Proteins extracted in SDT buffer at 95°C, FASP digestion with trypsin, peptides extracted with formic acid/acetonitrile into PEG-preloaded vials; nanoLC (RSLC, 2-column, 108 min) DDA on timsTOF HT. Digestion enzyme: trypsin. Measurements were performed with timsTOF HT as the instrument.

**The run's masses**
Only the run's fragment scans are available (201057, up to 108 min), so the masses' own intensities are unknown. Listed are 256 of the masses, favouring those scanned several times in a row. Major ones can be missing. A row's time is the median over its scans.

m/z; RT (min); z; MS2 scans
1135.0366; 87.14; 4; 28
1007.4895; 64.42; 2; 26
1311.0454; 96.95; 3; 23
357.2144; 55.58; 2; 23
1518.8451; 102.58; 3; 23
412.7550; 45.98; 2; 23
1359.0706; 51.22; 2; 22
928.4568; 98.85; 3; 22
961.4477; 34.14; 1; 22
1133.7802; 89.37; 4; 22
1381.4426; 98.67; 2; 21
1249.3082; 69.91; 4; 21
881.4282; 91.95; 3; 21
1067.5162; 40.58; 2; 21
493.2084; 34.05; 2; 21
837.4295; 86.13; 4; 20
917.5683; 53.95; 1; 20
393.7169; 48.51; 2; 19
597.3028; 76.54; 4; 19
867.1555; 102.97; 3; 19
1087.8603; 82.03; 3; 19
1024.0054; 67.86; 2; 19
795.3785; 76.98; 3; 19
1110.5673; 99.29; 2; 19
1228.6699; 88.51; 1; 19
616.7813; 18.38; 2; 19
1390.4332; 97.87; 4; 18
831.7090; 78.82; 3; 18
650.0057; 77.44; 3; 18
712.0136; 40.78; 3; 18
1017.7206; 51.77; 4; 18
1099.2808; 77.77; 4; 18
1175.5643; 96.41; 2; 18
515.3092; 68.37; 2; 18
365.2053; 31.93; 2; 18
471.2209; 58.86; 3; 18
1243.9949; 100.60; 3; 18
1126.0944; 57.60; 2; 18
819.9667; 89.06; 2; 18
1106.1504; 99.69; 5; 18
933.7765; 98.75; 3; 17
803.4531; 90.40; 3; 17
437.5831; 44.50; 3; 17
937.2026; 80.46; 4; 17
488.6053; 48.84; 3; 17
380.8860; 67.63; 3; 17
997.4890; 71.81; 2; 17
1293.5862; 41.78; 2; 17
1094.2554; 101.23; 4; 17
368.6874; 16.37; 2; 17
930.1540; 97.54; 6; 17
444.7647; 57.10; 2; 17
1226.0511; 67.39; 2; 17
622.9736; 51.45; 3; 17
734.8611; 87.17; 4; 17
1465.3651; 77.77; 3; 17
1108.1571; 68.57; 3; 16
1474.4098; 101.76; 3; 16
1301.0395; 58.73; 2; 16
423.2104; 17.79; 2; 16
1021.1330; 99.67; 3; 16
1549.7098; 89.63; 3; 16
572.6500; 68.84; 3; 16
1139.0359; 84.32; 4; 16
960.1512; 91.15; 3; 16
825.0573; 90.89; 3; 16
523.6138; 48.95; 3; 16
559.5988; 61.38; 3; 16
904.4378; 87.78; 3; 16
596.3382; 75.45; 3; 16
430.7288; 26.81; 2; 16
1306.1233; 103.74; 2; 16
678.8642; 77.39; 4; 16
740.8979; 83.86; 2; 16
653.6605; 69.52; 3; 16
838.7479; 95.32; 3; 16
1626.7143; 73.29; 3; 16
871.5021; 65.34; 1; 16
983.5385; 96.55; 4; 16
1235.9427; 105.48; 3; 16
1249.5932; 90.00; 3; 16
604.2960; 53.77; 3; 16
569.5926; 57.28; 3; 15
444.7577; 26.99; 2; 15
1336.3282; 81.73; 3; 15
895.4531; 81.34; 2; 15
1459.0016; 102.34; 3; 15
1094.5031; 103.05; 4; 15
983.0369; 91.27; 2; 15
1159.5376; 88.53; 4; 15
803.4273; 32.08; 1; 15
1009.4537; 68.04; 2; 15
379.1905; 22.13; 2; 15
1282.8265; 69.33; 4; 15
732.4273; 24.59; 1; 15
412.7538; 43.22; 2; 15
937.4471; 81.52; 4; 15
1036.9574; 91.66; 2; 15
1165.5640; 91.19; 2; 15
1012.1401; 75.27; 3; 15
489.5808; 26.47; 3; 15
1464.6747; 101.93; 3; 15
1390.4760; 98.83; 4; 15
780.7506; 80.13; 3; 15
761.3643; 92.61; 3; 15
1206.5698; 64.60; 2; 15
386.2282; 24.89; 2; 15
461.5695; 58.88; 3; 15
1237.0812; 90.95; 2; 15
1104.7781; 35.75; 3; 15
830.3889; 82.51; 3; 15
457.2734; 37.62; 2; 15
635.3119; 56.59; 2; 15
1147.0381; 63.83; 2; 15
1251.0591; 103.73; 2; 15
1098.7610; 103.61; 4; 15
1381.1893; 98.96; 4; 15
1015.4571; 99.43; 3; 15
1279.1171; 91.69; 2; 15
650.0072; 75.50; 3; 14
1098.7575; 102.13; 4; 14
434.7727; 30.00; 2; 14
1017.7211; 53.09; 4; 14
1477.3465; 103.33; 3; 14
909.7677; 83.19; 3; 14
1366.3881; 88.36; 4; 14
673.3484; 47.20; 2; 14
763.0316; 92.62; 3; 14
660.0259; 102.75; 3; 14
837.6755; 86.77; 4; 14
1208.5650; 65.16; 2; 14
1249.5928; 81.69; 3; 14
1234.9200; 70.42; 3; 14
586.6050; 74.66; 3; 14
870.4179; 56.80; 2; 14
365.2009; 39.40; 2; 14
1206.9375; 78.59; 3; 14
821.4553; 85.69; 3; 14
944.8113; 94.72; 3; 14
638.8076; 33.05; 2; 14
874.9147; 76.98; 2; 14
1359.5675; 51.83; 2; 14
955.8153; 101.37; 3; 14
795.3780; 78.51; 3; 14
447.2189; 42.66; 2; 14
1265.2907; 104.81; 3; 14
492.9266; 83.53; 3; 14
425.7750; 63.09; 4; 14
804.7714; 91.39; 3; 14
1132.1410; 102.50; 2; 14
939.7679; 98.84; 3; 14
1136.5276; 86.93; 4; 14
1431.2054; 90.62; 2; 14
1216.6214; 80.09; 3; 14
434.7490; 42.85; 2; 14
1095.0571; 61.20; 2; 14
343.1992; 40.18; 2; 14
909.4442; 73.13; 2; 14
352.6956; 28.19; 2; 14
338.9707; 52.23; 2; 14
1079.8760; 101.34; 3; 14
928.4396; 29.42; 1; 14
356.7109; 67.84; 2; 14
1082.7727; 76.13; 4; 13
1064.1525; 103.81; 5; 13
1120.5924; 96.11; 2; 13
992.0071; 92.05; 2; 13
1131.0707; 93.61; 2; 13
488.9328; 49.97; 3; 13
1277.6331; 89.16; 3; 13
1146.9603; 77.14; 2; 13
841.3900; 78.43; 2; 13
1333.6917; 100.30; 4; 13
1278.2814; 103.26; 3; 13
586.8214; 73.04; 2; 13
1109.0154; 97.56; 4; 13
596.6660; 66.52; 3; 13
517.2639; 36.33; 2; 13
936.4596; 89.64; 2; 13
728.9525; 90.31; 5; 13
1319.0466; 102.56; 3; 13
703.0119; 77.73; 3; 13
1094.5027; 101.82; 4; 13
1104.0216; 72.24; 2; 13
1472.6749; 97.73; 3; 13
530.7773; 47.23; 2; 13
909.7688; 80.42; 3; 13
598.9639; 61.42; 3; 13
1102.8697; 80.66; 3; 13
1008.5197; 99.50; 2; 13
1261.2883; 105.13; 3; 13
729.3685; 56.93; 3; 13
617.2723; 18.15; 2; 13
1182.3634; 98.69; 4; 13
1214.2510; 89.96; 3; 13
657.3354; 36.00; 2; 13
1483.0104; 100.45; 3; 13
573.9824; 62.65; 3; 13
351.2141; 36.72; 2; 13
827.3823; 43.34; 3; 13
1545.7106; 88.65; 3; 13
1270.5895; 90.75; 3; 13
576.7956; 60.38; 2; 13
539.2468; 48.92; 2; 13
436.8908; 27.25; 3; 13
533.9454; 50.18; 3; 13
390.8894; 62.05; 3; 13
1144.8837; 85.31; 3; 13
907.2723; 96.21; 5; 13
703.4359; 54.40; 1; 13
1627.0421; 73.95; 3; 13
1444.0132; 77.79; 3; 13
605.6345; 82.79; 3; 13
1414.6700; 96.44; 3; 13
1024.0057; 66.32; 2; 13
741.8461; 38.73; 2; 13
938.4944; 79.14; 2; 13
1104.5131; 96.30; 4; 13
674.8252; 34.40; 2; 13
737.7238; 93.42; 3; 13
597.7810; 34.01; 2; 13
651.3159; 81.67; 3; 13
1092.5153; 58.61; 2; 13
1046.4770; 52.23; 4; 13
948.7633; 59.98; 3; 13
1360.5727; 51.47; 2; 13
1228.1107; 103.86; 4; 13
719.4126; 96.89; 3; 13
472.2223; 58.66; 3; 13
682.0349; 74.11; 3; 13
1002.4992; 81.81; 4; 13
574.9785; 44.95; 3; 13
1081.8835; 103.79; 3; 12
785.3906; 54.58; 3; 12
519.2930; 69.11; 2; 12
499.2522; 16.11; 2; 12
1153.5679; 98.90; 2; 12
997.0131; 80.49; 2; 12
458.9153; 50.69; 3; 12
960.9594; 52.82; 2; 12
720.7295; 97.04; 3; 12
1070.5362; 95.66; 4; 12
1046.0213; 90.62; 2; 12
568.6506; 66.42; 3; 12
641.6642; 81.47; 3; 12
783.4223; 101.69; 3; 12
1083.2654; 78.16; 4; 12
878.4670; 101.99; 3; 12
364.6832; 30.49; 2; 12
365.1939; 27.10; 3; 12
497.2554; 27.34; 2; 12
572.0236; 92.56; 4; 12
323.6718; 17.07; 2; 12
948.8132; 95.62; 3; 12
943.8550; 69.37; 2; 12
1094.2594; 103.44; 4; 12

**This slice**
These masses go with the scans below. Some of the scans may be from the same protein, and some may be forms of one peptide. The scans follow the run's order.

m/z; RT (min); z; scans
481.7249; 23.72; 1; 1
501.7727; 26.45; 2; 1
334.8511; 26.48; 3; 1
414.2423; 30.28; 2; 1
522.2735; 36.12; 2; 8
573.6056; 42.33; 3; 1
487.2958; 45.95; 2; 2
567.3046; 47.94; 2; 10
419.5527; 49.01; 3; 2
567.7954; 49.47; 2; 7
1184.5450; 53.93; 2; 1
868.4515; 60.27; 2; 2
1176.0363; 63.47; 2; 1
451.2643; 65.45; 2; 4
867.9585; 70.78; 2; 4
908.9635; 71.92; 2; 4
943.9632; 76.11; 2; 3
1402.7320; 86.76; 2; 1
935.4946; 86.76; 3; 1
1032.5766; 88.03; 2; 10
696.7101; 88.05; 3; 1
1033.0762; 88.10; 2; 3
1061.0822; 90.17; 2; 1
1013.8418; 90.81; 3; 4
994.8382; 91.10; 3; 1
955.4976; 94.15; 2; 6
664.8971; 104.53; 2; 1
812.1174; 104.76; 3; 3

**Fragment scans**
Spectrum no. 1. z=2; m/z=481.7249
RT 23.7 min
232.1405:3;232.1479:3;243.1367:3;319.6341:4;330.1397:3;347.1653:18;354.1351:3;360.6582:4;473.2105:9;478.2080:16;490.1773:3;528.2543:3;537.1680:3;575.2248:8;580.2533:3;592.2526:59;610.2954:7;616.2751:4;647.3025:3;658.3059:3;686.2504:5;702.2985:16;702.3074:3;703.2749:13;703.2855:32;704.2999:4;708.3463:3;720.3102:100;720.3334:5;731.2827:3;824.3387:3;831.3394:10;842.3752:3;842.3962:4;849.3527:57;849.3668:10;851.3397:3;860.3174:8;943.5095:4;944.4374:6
Best hit: LEQNMDGR (confidence 0.99)
Assigned peaks:
232.14: y2+
243.14: b2+
330.14: y3-NH3+
347.17: y3+
360.66: y6++
473.21: prec-NH3++
478.21: y4+
575.22: y5-NH3+
592.25: y5+
616.28: b5+
702.30: y6-H2O+
703.29: y6-NH3+
720.31: y6+
831.34: y7-H2O+
849.35: y7+

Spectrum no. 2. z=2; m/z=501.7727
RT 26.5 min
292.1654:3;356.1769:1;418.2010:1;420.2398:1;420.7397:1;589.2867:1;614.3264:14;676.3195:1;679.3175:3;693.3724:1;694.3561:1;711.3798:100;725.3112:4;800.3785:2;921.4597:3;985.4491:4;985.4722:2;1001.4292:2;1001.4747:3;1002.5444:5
Best hit: YKPPVNER (confidence 0.99)
Assigned peaks:
292.17: b2+
418.20: y3+
420.24: y7++
614.33: y5+
693.37: y6-H2O+
694.36: y6-NH3+
711.38: y6+

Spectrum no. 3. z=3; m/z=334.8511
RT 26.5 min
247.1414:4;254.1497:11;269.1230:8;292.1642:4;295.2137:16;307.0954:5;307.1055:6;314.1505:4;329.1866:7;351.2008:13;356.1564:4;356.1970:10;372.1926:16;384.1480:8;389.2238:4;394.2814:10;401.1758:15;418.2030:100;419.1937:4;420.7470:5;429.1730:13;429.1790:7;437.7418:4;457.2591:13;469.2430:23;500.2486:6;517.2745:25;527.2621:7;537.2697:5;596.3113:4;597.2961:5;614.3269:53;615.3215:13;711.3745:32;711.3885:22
The same neutral mass as scan 2, at another charge and at about the same time. The peaks in common include that scan's b2+, y3+, y5+ and y6+.
Best hit: YKPPVNER (confidence 0.98)
Assigned peaks:
292.16: b2+
356.20: y6++
372.19: b3-NH3+
389.22: b3+
401.18: y3-NH3+
418.20: y3+
469.24: b4-NH3+
500.25: y4-NH3+
517.27: y4+
537.27: int(PPVNE)
596.31: y5-H2O+
597.30: y5-NH3+
614.33: y5+
711.37: y6+

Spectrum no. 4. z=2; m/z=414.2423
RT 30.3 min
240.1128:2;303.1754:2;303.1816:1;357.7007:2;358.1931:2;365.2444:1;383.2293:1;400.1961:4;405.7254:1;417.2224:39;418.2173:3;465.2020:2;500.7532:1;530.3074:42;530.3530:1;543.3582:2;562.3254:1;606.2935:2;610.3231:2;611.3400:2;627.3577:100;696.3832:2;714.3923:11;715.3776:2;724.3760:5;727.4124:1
Best hit: LSPINQR (confidence 0.99)
Assigned peaks:
303.18: y2+
357.70: y6++
400.20: y3-NH3+
405.73: prec-NH3++
417.22: y3+
530.31: y4+
627.36: y5+
696.38: y6-H2O+
714.39: y6+

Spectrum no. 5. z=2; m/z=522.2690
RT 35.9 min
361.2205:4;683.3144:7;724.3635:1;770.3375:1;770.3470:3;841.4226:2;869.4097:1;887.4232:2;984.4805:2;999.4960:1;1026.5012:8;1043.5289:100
Best hit: RYFTDSVR (confidence 0.90)
Assigned peaks:
361.22: y3+
683.31: b5+
724.36: y6+
770.35: b6+
841.42: a7+
869.41: b7+
887.42: y7+
1043.53: prec+

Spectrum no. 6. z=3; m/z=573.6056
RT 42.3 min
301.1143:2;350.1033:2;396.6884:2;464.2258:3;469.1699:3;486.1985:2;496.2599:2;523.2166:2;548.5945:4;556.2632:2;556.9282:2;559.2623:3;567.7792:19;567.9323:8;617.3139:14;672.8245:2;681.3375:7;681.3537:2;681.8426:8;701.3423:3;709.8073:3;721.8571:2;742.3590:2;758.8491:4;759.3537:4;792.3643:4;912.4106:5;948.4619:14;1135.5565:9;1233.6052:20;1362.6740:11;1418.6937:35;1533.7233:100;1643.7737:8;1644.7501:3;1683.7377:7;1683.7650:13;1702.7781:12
Best hit: GQDGQVWRPQNYDR (confidence 0.99)
Assigned peaks:
301.11: b3+
396.69: y6++
464.23: b8++
469.17: b5-NH3+
486.20: b5+
496.26: int(RPQN)
559.26: y8-NH3++
567.78: y8++
567.93: prec-NH3+++
617.31: y9++
672.82: y10-NH3++
681.34: y10++
681.84: y10++ isotope
701.34: y11-NH3++
758.85: y12-NH3++
759.35: y12-NH3++ isotope
792.36: y6+
948.46: y7+
1233.61: y9+
1418.69: y11+
1533.72: y12+
1643.77: y13-H2O+
1644.75: y13-NH3+

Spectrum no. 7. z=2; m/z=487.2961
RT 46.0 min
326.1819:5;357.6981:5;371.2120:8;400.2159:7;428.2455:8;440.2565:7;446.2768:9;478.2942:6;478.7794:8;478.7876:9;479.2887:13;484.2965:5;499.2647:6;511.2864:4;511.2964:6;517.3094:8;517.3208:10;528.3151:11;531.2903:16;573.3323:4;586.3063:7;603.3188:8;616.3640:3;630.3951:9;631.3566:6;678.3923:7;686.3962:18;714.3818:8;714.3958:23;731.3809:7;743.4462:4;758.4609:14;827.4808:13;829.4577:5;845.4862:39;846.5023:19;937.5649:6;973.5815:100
Best hit: KSQIAWIK (confidence 0.99)
Assigned peaks:
326.18: b3-H2O+
357.70: b6++
371.21: y6-NH3++
440.26: b4-NH3+
446.28: y3+
478.29: prec-H2O++
478.78: prec-NH3++
499.26: int(QIAW)
511.29: b5-NH3+
517.31: y4+
528.32: b5+
630.40: y5+
686.40: a6+
714.40: b6+
758.46: y6+
827.48: b7+
845.49: y7+
973.58: prec+

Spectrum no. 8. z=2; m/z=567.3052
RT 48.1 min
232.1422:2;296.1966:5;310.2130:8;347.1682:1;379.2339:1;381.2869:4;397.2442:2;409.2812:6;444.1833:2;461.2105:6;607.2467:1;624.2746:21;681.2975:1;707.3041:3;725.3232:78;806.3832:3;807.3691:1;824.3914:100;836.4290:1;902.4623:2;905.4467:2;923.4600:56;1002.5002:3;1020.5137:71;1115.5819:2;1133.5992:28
Best hit: LPVVTYNDGR (confidence 0.99)
Assigned peaks:
232.14: y2+
296.20: int(PVV)
310.21: b3+
347.17: y3+
381.29: a4+
397.24: int(PVVT)
409.28: b4+
444.18: y4-NH3+
461.21: y4+
607.25: y5-NH3+
624.27: y5+
725.32: y6+
806.38: y7-H2O+
807.37: y7-NH3+
824.39: y7+
902.46: b8+
905.45: y8-H2O+
923.46: y8+
1002.50: y9-H2O+
1020.51: y9+
1133.60: prec+

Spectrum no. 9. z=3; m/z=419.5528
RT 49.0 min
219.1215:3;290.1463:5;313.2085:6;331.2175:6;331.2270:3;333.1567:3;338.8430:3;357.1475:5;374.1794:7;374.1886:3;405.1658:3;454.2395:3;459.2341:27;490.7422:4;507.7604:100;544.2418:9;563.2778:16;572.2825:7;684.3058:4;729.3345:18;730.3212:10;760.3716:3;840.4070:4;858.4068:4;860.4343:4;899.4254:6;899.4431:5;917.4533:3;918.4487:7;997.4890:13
Best hit: LEPGIWDDRR (confidence 0.99)
Assigned peaks:
313.21: y2-H2O+
331.22: y2+
338.84: y8+++
374.18: y5++
459.23: y7++
507.76: y8++
544.24: y4-NH3+
563.28: y9-H2O++
572.28: y9++
729.33: y5-H2O+
730.32: y5-NH3+
860.43: y6+
899.44: y7-H2O+
917.45: y7+
997.49: y8-NH3+

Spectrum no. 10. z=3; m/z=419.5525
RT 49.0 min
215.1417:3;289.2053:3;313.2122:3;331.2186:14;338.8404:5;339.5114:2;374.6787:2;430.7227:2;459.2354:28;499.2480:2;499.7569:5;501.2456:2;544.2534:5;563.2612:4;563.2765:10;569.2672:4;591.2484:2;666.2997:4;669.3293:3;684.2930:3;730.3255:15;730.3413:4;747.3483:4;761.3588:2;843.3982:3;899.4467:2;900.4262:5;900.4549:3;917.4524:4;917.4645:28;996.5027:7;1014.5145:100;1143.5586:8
The same precursor as scan 9 and at about the same time. Recurring here: scan 9's y2+, y7+, y7++ and y8+++.
Best hit: LEPGIWDDRR (confidence 0.99)
Assigned peaks:
215.14: a2+
313.21: y2-H2O+
331.22: y2+
338.84: y8+++
430.72: y6++
459.24: y7++
499.25: y8-NH3++
544.25: y4-NH3+
563.28: y9-H2O++
730.33: y5-NH3+
747.35: y5+
899.45: y7-H2O+
900.43: y7-NH3+
917.46: y7+
996.50: y8-H2O+
1014.51: y8+
1143.56: y9+

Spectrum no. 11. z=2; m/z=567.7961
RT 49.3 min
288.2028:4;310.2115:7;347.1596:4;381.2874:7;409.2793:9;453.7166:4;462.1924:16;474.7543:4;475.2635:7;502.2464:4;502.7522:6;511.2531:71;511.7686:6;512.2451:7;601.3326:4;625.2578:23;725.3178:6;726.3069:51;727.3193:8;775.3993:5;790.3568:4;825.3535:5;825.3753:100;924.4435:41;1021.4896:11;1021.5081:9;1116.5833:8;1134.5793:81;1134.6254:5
Relative to scan 8, this peptide measures about 0.98 Da heavier. The peaks in common include scan 8's b3+ and b4+. Shifted by that mass: that scan's y4+ to 462.19, y5+ to 625.26, y6+ to 726.31, y7+ to 825.38, y8+ to 924.44.
Best hit: LPVVTYN(deam)DGR (confidence 0.90)
Assigned peaks:
310.21: b3+
381.29: a4+
409.28: b4+
453.72: y8-H2O++
462.19: y4+
502.25: y9-H2O++
511.25: y9++
625.26: y5+
726.31: y6+
825.38: y7+
924.44: y8+
1021.49: y9+
1134.58: prec+

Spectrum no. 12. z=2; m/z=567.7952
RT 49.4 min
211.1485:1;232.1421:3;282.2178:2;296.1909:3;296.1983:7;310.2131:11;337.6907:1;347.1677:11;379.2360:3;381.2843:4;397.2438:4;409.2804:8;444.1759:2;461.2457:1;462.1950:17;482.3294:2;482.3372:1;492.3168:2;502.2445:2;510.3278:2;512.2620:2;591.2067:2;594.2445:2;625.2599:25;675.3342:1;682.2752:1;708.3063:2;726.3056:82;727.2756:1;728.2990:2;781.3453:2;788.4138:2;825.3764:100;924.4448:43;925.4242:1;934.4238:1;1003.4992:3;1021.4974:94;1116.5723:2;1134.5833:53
The same precursor as scan 11 and at about the same time. The peaks in common include that scan's b3+, b4+, y4+, y5+, y6+, y7+, y8+ and y9+.
Best hit: LPVVTYN(deam)DGR (confidence 0.99)
Assigned peaks:
232.14: y2+
282.22: a3+
296.20: int(PVV)
310.21: b3+
347.17: y3+
381.28: a4+
397.24: int(PVVT)
409.28: b4+
462.20: y4+
482.34: a5+
492.32: b5-H2O+
502.24: y9-H2O++
510.33: b5+
625.26: y5+
675.33: int(PVVTYN(deam))
726.31: y6+
788.41: b7+
825.38: y7+
924.44: y8+
1021.50: y9+
1134.58: prec+

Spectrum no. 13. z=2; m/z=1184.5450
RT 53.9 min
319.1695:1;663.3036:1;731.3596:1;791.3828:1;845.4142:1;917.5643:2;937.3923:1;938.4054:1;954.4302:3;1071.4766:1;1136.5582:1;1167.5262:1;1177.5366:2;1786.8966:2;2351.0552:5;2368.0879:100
Best hit: QVSSNFGAYPASQADNPDSISGR (confidence 0.90)
Assigned peaks:
319.17: y3+
663.30: b6+
731.36: y7+
791.38: b8+
845.41: y8+
937.39: b9-NH3+
954.43: b9+

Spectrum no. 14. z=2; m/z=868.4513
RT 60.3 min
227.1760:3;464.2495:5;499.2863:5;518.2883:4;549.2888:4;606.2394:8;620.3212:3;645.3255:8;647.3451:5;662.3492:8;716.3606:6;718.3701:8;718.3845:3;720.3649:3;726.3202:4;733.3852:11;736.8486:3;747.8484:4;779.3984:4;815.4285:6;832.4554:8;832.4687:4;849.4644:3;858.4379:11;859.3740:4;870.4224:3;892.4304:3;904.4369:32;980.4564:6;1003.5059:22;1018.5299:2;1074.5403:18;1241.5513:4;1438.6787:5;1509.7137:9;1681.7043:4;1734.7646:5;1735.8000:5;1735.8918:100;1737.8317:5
Best hit: LLASNYAVN(deam)AAEETLR (confidence 0.95)
Assigned peaks:
227.18: b2+
499.29: b5+
518.29: y4+
645.33: b6-NH3+
662.35: b6+
716.36: b7-NH3+
718.37: y6+
733.39: b7+
815.43: b8-NH3+
832.46: b8+
904.44: y8+
1003.51: y9+
1018.53: b10+
1074.54: y10+
1438.68: y13+
1509.71: y14+
1735.89: prec+

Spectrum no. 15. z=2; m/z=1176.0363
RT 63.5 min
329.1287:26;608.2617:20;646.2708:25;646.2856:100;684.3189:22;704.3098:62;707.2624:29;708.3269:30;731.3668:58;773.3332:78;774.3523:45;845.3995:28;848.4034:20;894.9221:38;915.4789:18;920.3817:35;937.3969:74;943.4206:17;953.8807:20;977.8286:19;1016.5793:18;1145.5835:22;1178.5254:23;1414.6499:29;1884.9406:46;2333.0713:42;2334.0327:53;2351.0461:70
Against scan 13, this peptide measures about 17.02 Da lighter. Shared peaks include that scan's y7+ and y8+. Moved by the same mass: that scan's b6+ to 646.29, b8+ to 774.35, b9+ to 937.40.
Best hit: (pyro)-QVSSNFGAYPASQADNPDSISGR (confidence 0.60) or something else (confidence 0.40)
Assigned peaks:
646.29: b6+
731.37: y7+
774.35: b8+
845.40: y8+
920.38: b9-NH3+
937.40: b9+
943.42: y9-NH3+
1414.65: y14+
2351.05: prec+

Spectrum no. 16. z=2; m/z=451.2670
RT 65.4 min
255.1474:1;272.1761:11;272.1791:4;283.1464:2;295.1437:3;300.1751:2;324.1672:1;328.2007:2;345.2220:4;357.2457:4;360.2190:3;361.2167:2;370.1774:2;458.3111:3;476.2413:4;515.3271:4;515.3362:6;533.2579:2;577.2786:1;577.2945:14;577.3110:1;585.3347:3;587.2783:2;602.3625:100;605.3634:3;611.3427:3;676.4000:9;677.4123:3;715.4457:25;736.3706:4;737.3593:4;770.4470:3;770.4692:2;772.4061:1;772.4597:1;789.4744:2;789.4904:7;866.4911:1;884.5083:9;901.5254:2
Best hit: WISGILGR (confidence 0.99)
Assigned peaks:
272.18: a2+
300.18: b2+
328.20: y3-NH3+
345.22: y3+
458.31: y4+
515.33: y5+
585.33: y6-NH3+
602.36: y6+
715.45: y7+
901.53: prec+

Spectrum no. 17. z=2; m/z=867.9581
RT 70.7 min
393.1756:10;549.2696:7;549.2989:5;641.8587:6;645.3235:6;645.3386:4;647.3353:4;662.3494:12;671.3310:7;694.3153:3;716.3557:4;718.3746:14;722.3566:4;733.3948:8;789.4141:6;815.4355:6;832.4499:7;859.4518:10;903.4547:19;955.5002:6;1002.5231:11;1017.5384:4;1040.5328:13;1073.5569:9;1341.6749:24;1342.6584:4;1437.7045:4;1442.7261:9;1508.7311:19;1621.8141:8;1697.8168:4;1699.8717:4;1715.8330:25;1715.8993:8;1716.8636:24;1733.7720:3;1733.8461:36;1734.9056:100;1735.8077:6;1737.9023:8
Compared with scan 14, this peptide measures about 0.99 Da lighter. Recurring here: scan 14's b6+, b7+, b8+ and y6+. Moved by the same mass: scan 14's b10+ to 1017.54, y8+ to 903.45, y9+ to 1002.52, y10+ to 1073.56, y13+ to 1437.70.
Best hit: LLASNYAVNAAEETLR (confidence 0.99)
Assigned peaks:
645.32: b6-NH3+
647.34: y5+
662.35: b6+
716.36: b7-NH3+
718.37: y6+
733.39: b7+
789.41: y7+
815.44: b8-NH3+
832.45: b8+
859.45: prec-NH3++
903.45: y8+
1002.52: y9+
1017.54: b10+
1073.56: y10+
1437.70: y13+
1508.73: y14+
1621.81: y15+
1734.91: prec+
Probably co-isolated: QYTPGFPGDLIEDGPK (2+, m/z 867.43): b3+ 393.18, y10+ 1040.53, y13+ 1341.67, y14+ 1442.73

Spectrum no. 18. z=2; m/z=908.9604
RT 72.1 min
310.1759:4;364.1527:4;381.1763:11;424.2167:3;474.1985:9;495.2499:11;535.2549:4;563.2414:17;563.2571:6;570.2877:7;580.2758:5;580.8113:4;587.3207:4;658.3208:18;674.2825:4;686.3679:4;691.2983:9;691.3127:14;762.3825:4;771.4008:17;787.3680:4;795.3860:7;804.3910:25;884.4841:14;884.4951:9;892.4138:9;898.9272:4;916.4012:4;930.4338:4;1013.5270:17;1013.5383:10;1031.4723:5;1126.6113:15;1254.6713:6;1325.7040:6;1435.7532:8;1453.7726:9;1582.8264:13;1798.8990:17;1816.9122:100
Best hit: YAEQAQLELIYANYK (confidence 0.99)
Assigned peaks:
310.18: y2+
364.15: b3+
424.22: y3+
474.20: b4-H2O+
495.25: y4+
563.24: b5+
658.32: y5+
674.28: b6-NH3+
691.30: b6+
771.40: y6+
787.37: b7-NH3+
804.39: b7+
884.48: y7+
916.40: b8-NH3+
1013.53: y8+
1126.61: y9+
1254.67: y10+
1325.70: y11+
1435.75: y12-H2O+
1453.77: y12+
1582.83: y13+
1816.91: prec+

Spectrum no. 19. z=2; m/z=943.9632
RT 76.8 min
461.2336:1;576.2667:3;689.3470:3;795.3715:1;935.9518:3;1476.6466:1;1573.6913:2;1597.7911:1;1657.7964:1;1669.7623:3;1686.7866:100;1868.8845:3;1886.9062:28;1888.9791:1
Best hit: none found

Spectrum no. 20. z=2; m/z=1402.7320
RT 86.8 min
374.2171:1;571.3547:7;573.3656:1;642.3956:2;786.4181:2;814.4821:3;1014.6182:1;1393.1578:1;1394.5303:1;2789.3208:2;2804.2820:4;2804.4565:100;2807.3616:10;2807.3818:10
Best hit: VSFGGQPLYSAVDSAGAAQAITAAPSLVR (confidence 0.60) or something else (confidence 0.40)
Assigned peaks:
571.35: y5+
642.40: y6+
786.42: b8+
814.48: y8+
2804.46: prec+

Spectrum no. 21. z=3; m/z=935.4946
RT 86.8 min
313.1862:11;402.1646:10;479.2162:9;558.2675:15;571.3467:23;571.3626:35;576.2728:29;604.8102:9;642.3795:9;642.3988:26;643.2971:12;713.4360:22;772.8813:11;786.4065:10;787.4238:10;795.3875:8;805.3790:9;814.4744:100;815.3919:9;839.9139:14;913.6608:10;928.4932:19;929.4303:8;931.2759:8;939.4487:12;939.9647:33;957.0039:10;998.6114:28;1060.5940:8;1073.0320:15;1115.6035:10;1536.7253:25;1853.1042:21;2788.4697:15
Best hit: VSFGGQPLYSAVDSAGAAQAITAAPSLVR (confidence 0.90)
Assigned peaks:
313.19: y6-NH3++
558.27: b6-H2O+
571.36: y5+
576.27: b6+
642.40: y6+
713.44: y7+
786.41: b8+
814.47: y8+
928.49: y20++
998.61: y10+
1536.73: b16+

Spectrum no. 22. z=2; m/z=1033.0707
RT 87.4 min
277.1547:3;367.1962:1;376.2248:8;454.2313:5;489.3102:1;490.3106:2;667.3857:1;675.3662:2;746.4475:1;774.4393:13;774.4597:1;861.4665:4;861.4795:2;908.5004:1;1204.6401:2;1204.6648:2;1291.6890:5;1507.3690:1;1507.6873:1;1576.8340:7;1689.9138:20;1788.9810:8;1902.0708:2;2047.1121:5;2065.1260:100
Best hit: YLVLQ(deam)GVSPAQLELVSYGK (confidence 0.98)
Assigned peaks:
277.15: b2+
367.20: y3+
376.22: b3+
454.23: y4+
489.31: b4+
675.37: b6+
746.45: a7+
774.44: b7+
861.47: b8+
908.50: y8+
1204.66: y11+
1291.69: y12+
1576.83: y15+
1689.91: y16+
1788.98: y17+
1902.07: y18+
2065.13: prec+

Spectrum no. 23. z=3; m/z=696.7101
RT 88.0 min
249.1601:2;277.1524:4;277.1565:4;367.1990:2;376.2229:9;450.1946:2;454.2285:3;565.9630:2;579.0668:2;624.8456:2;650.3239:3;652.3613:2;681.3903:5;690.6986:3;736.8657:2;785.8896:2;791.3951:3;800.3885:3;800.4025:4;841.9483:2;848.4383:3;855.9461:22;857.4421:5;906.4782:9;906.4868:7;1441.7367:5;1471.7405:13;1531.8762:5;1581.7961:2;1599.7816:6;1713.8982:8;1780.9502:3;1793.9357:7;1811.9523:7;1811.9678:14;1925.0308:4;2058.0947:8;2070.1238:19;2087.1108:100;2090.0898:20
Best hit: YLVLQGVSPAQLELVSYGK with an aluminium ion in place of three protons (+23.958 Da) (unlocalised) (confidence 0.40) or something else (confidence 0.60)
Assigned peaks:
249.16: a2+
277.15: y5++
277.16: b2+
367.20: y3+
376.22: b3+
454.23: y4+
690.70: prec-H2O+++
791.40: y15-H2O++
800.40: y15++
848.44: y16-NH3++
906.48: y17++
1471.74: y14+
1581.80: y15-H2O+
1599.78: y15+
1793.94: y17-H2O+
1811.95: y17+
1925.03: y18+

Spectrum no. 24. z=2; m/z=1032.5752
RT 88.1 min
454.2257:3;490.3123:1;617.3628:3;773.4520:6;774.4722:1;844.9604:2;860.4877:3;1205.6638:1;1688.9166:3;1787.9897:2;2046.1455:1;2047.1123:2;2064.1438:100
Relative to scan 22, the neutral mass is about 0.99 Da lighter. Shared peaks include that scan's y4+. Moved by the same mass: scan 22's b7+ to 773.45, b8+ to 860.49, y16+ to 1688.92, y17+ to 1787.99.
Best hit: YLVLQGVSPAQLELVSYGK (confidence 0.90)
Assigned peaks:
454.23: y4+
617.36: b5+
773.45: b7+
844.96: y16++
860.49: b8+
1688.92: y16+
1787.99: y17+

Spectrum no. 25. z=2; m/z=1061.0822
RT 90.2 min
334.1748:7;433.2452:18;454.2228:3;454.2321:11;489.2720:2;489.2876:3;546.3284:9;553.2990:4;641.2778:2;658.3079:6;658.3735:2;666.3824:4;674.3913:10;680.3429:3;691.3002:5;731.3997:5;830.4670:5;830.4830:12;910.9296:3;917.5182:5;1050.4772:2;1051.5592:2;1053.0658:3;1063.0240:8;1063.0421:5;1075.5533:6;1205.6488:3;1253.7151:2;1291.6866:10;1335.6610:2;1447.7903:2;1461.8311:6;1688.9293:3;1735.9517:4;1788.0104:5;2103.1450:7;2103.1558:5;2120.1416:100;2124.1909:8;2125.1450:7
Compared with scan 24, the neutral mass is about 57.01 Da heavier. Shared peaks include that scan's y4+, y16+ and y17+. Shifted by that mass: scan 24's b5+ to 674.39, b7+ to 830.48, b8+ to 917.52.
Best hit: (cam)-YLVLQGVSPAQLELVSYGK (confidence 0.75) or something else (confidence 0.25)
Assigned peaks:
334.17: b2+
433.25: b3+
454.23: y4+
546.33: b4+
553.30: y5+
666.38: y6+
674.39: b5+
731.40: b6+
830.48: b7+
917.52: b8+
1291.69: y12+
1447.79: y14+
1688.93: y16+
1788.01: y17+

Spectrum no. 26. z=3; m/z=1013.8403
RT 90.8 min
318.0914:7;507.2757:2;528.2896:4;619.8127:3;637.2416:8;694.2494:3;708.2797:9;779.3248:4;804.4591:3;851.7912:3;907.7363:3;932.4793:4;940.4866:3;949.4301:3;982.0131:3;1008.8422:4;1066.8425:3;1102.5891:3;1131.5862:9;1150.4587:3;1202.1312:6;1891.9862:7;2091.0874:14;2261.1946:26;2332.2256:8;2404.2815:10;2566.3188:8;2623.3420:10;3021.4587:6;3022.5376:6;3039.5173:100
Best hit: DSDVGYAAGLQAGILQELSK(cam)NASIEGGYR (confidence 0.30) or something else (confidence 0.70)
Assigned peaks:
318.09: b3+
619.81: y11++
637.24: b6+
708.28: b7+
779.32: b8+
949.43: b10+
982.01: y18++
1102.59: y20++
1202.13: y23++
1891.99: y17+
2091.09: y19+
2261.19: y21+
2332.23: y22+
2566.32: y24+
2623.34: y25+
3039.52: prec+

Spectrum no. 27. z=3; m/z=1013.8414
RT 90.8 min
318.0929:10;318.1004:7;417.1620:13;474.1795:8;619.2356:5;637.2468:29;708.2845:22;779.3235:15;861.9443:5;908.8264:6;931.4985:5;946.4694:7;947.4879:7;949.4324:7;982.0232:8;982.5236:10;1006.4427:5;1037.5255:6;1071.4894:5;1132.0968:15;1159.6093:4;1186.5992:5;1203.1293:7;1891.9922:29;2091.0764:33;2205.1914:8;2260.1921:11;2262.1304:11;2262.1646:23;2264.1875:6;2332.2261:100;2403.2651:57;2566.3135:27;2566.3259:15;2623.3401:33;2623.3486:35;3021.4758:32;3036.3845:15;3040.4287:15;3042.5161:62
Best hit: DSDVGYAAGLQAGILQELSK(cam)NASIEGGYR (confidence 0.35) or something else (confidence 0.65)
Assigned peaks:
318.09: b3+
417.16: b4+
474.18: b5+
619.24: b6-H2O+
637.25: b6+
708.28: b7+
779.32: b8+
949.43: b10+
982.02: y18++
982.52: y18++ isotope
1037.53: b20++
1891.99: y17+
2091.08: y19+
2332.23: y22+
2403.27: y23+
2566.33: y24+
2623.35: y25+

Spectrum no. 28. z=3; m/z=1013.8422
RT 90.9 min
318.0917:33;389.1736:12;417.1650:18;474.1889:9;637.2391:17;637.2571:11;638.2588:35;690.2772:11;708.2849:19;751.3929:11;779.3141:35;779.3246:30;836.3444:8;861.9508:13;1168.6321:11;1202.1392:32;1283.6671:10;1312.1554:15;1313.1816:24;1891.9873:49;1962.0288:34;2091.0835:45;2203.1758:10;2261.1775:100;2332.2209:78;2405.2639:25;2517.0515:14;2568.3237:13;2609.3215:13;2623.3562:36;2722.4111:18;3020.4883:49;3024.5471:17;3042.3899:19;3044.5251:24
Best hit: DSDVGYAAGLQAGILQELSK(cam)NASIEGGYR (confidence 0.35) or something else (confidence 0.65)
Assigned peaks:
318.09: b3+
417.17: b4+
474.19: b5+
637.24: b6+
690.28: b7-H2O+
708.28: b7+
779.32: b8+
836.34: b9+
1202.14: y23++
1283.67: y24++
1312.16: y25++
1891.99: y17+
2091.08: y19+
2261.18: y21+
2332.22: y22+
2623.36: y25+
2722.41: y26+

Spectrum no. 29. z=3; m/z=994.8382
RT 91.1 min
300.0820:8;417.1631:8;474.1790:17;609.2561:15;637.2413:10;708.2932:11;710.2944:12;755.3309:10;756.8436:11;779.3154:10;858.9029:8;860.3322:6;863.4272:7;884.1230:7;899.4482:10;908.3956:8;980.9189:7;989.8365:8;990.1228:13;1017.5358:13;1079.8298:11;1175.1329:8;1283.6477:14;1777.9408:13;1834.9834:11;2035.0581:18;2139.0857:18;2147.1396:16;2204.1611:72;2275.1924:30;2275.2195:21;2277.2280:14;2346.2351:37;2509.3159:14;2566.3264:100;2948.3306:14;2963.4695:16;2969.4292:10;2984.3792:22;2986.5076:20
Best hit: DSDVGYAAGLQAGILQELSKNASIEGGYR (confidence 0.90)
Assigned peaks:
300.08: b3-H2O+
417.16: b4+
474.18: b5+
637.24: b6+
708.29: b7+
779.32: b8+
1017.54: y19++
1283.65: y25++
1777.94: y16+
1834.98: y17+
2147.14: y20+
2204.16: y21+
2275.19: y22+
2346.24: y23+
2509.32: y24+
2566.33: y25+

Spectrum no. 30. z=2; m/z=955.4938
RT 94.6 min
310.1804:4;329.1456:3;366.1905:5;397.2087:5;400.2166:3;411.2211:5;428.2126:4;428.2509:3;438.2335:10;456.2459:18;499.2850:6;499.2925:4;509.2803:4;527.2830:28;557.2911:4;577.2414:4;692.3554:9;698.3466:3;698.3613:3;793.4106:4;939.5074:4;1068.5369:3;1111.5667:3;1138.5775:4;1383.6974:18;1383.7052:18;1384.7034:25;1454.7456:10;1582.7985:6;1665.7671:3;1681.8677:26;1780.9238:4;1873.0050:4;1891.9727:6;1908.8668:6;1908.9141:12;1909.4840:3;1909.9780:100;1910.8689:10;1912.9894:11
Best hit: EVVGAAPFAELQGMLSYK (confidence 0.99)
Assigned peaks:
310.18: y2+
397.21: y3+
428.21: int(ELQG)
428.25: a5+
438.23: b5-H2O+
456.25: b5+
499.29: a6+
509.28: b6-H2O+
527.28: b6+
692.36: y12++
698.36: y6+
939.51: y8+
1068.54: y9+
1383.70: y12+
1384.70: y12+ isotope
1454.75: y13+
1582.80: y15+
1681.87: y16+
1780.92: y17+
1909.98: prec+

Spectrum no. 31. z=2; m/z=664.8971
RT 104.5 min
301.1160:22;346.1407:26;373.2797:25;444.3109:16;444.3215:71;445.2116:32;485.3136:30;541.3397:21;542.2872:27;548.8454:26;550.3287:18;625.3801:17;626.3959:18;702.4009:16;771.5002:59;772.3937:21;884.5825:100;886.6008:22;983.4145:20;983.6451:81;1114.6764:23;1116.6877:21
Best hit: DVMVLDVLALIK (confidence 0.99)
Assigned peaks:
346.14: b3+
373.28: y3+
444.32: y4+
445.21: b4+
548.85: y10-H2O++
771.50: y7+
772.39: b7+
884.58: y8+
983.65: y9+
1114.68: y10+

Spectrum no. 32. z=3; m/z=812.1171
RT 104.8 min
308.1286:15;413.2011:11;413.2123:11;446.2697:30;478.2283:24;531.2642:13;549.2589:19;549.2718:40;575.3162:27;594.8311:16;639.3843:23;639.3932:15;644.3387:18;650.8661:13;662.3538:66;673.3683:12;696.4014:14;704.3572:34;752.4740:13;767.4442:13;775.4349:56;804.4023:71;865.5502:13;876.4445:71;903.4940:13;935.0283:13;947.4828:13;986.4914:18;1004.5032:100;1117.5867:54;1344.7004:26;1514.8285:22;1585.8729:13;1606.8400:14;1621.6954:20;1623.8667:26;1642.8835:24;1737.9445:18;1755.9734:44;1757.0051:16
Best hit: no confident match

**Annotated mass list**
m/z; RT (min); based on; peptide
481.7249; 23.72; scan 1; LEQNMDGR
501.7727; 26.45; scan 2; YKPPVNER
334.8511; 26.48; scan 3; YKPPVNER
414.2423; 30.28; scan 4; LSPINQR
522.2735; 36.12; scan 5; RYFTDSVR
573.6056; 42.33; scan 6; GQDGQVWRPQNYDR
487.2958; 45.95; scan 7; KSQIAWIK
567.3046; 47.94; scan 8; LPVVTYNDGR
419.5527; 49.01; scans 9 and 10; LEPGIWDDRR
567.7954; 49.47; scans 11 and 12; LPVVTYN(deam)DGR
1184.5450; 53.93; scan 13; QVSSNFGAYPASQADNPDSISGR
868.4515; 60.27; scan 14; LLASNYAVN(deam)AAEETLR
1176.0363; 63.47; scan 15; (pyro)-QVSSNFGAYPASQADNPDSISGR (uncertain)
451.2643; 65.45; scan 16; WISGILGR
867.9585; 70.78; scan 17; LLASNYAVNAAEETLR
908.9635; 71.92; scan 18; YAEQAQLELIYANYK
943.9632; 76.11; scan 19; not assigned
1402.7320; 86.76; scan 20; VSFGGQPLYSAVDSAGAAQAITAAPSLVR (uncertain)
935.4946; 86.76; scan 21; VSFGGQPLYSAVDSAGAAQAITAAPSLVR
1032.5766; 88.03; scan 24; YLVLQGVSPAQLELVSYGK
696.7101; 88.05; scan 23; YLVLQGVSPAQLELVSYGK with an aluminium ion in place of three protons (+23.958 Da) (unlocalised) (only a guess)
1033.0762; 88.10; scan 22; YLVLQ(deam)GVSPAQLELVSYGK
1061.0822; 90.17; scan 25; (cam)-YLVLQGVSPAQLELVSYGK (uncertain)
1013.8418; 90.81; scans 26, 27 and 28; DSDVGYAAGLQAGILQELSK(cam)NASIEGGYR (only a guess)
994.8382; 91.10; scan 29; DSDVGYAAGLQAGILQELSKNASIEGGYR
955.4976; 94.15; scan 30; EVVGAAPFAELQGMLSYK
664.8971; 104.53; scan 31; DVMVLDVLALIK
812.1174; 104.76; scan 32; not assigned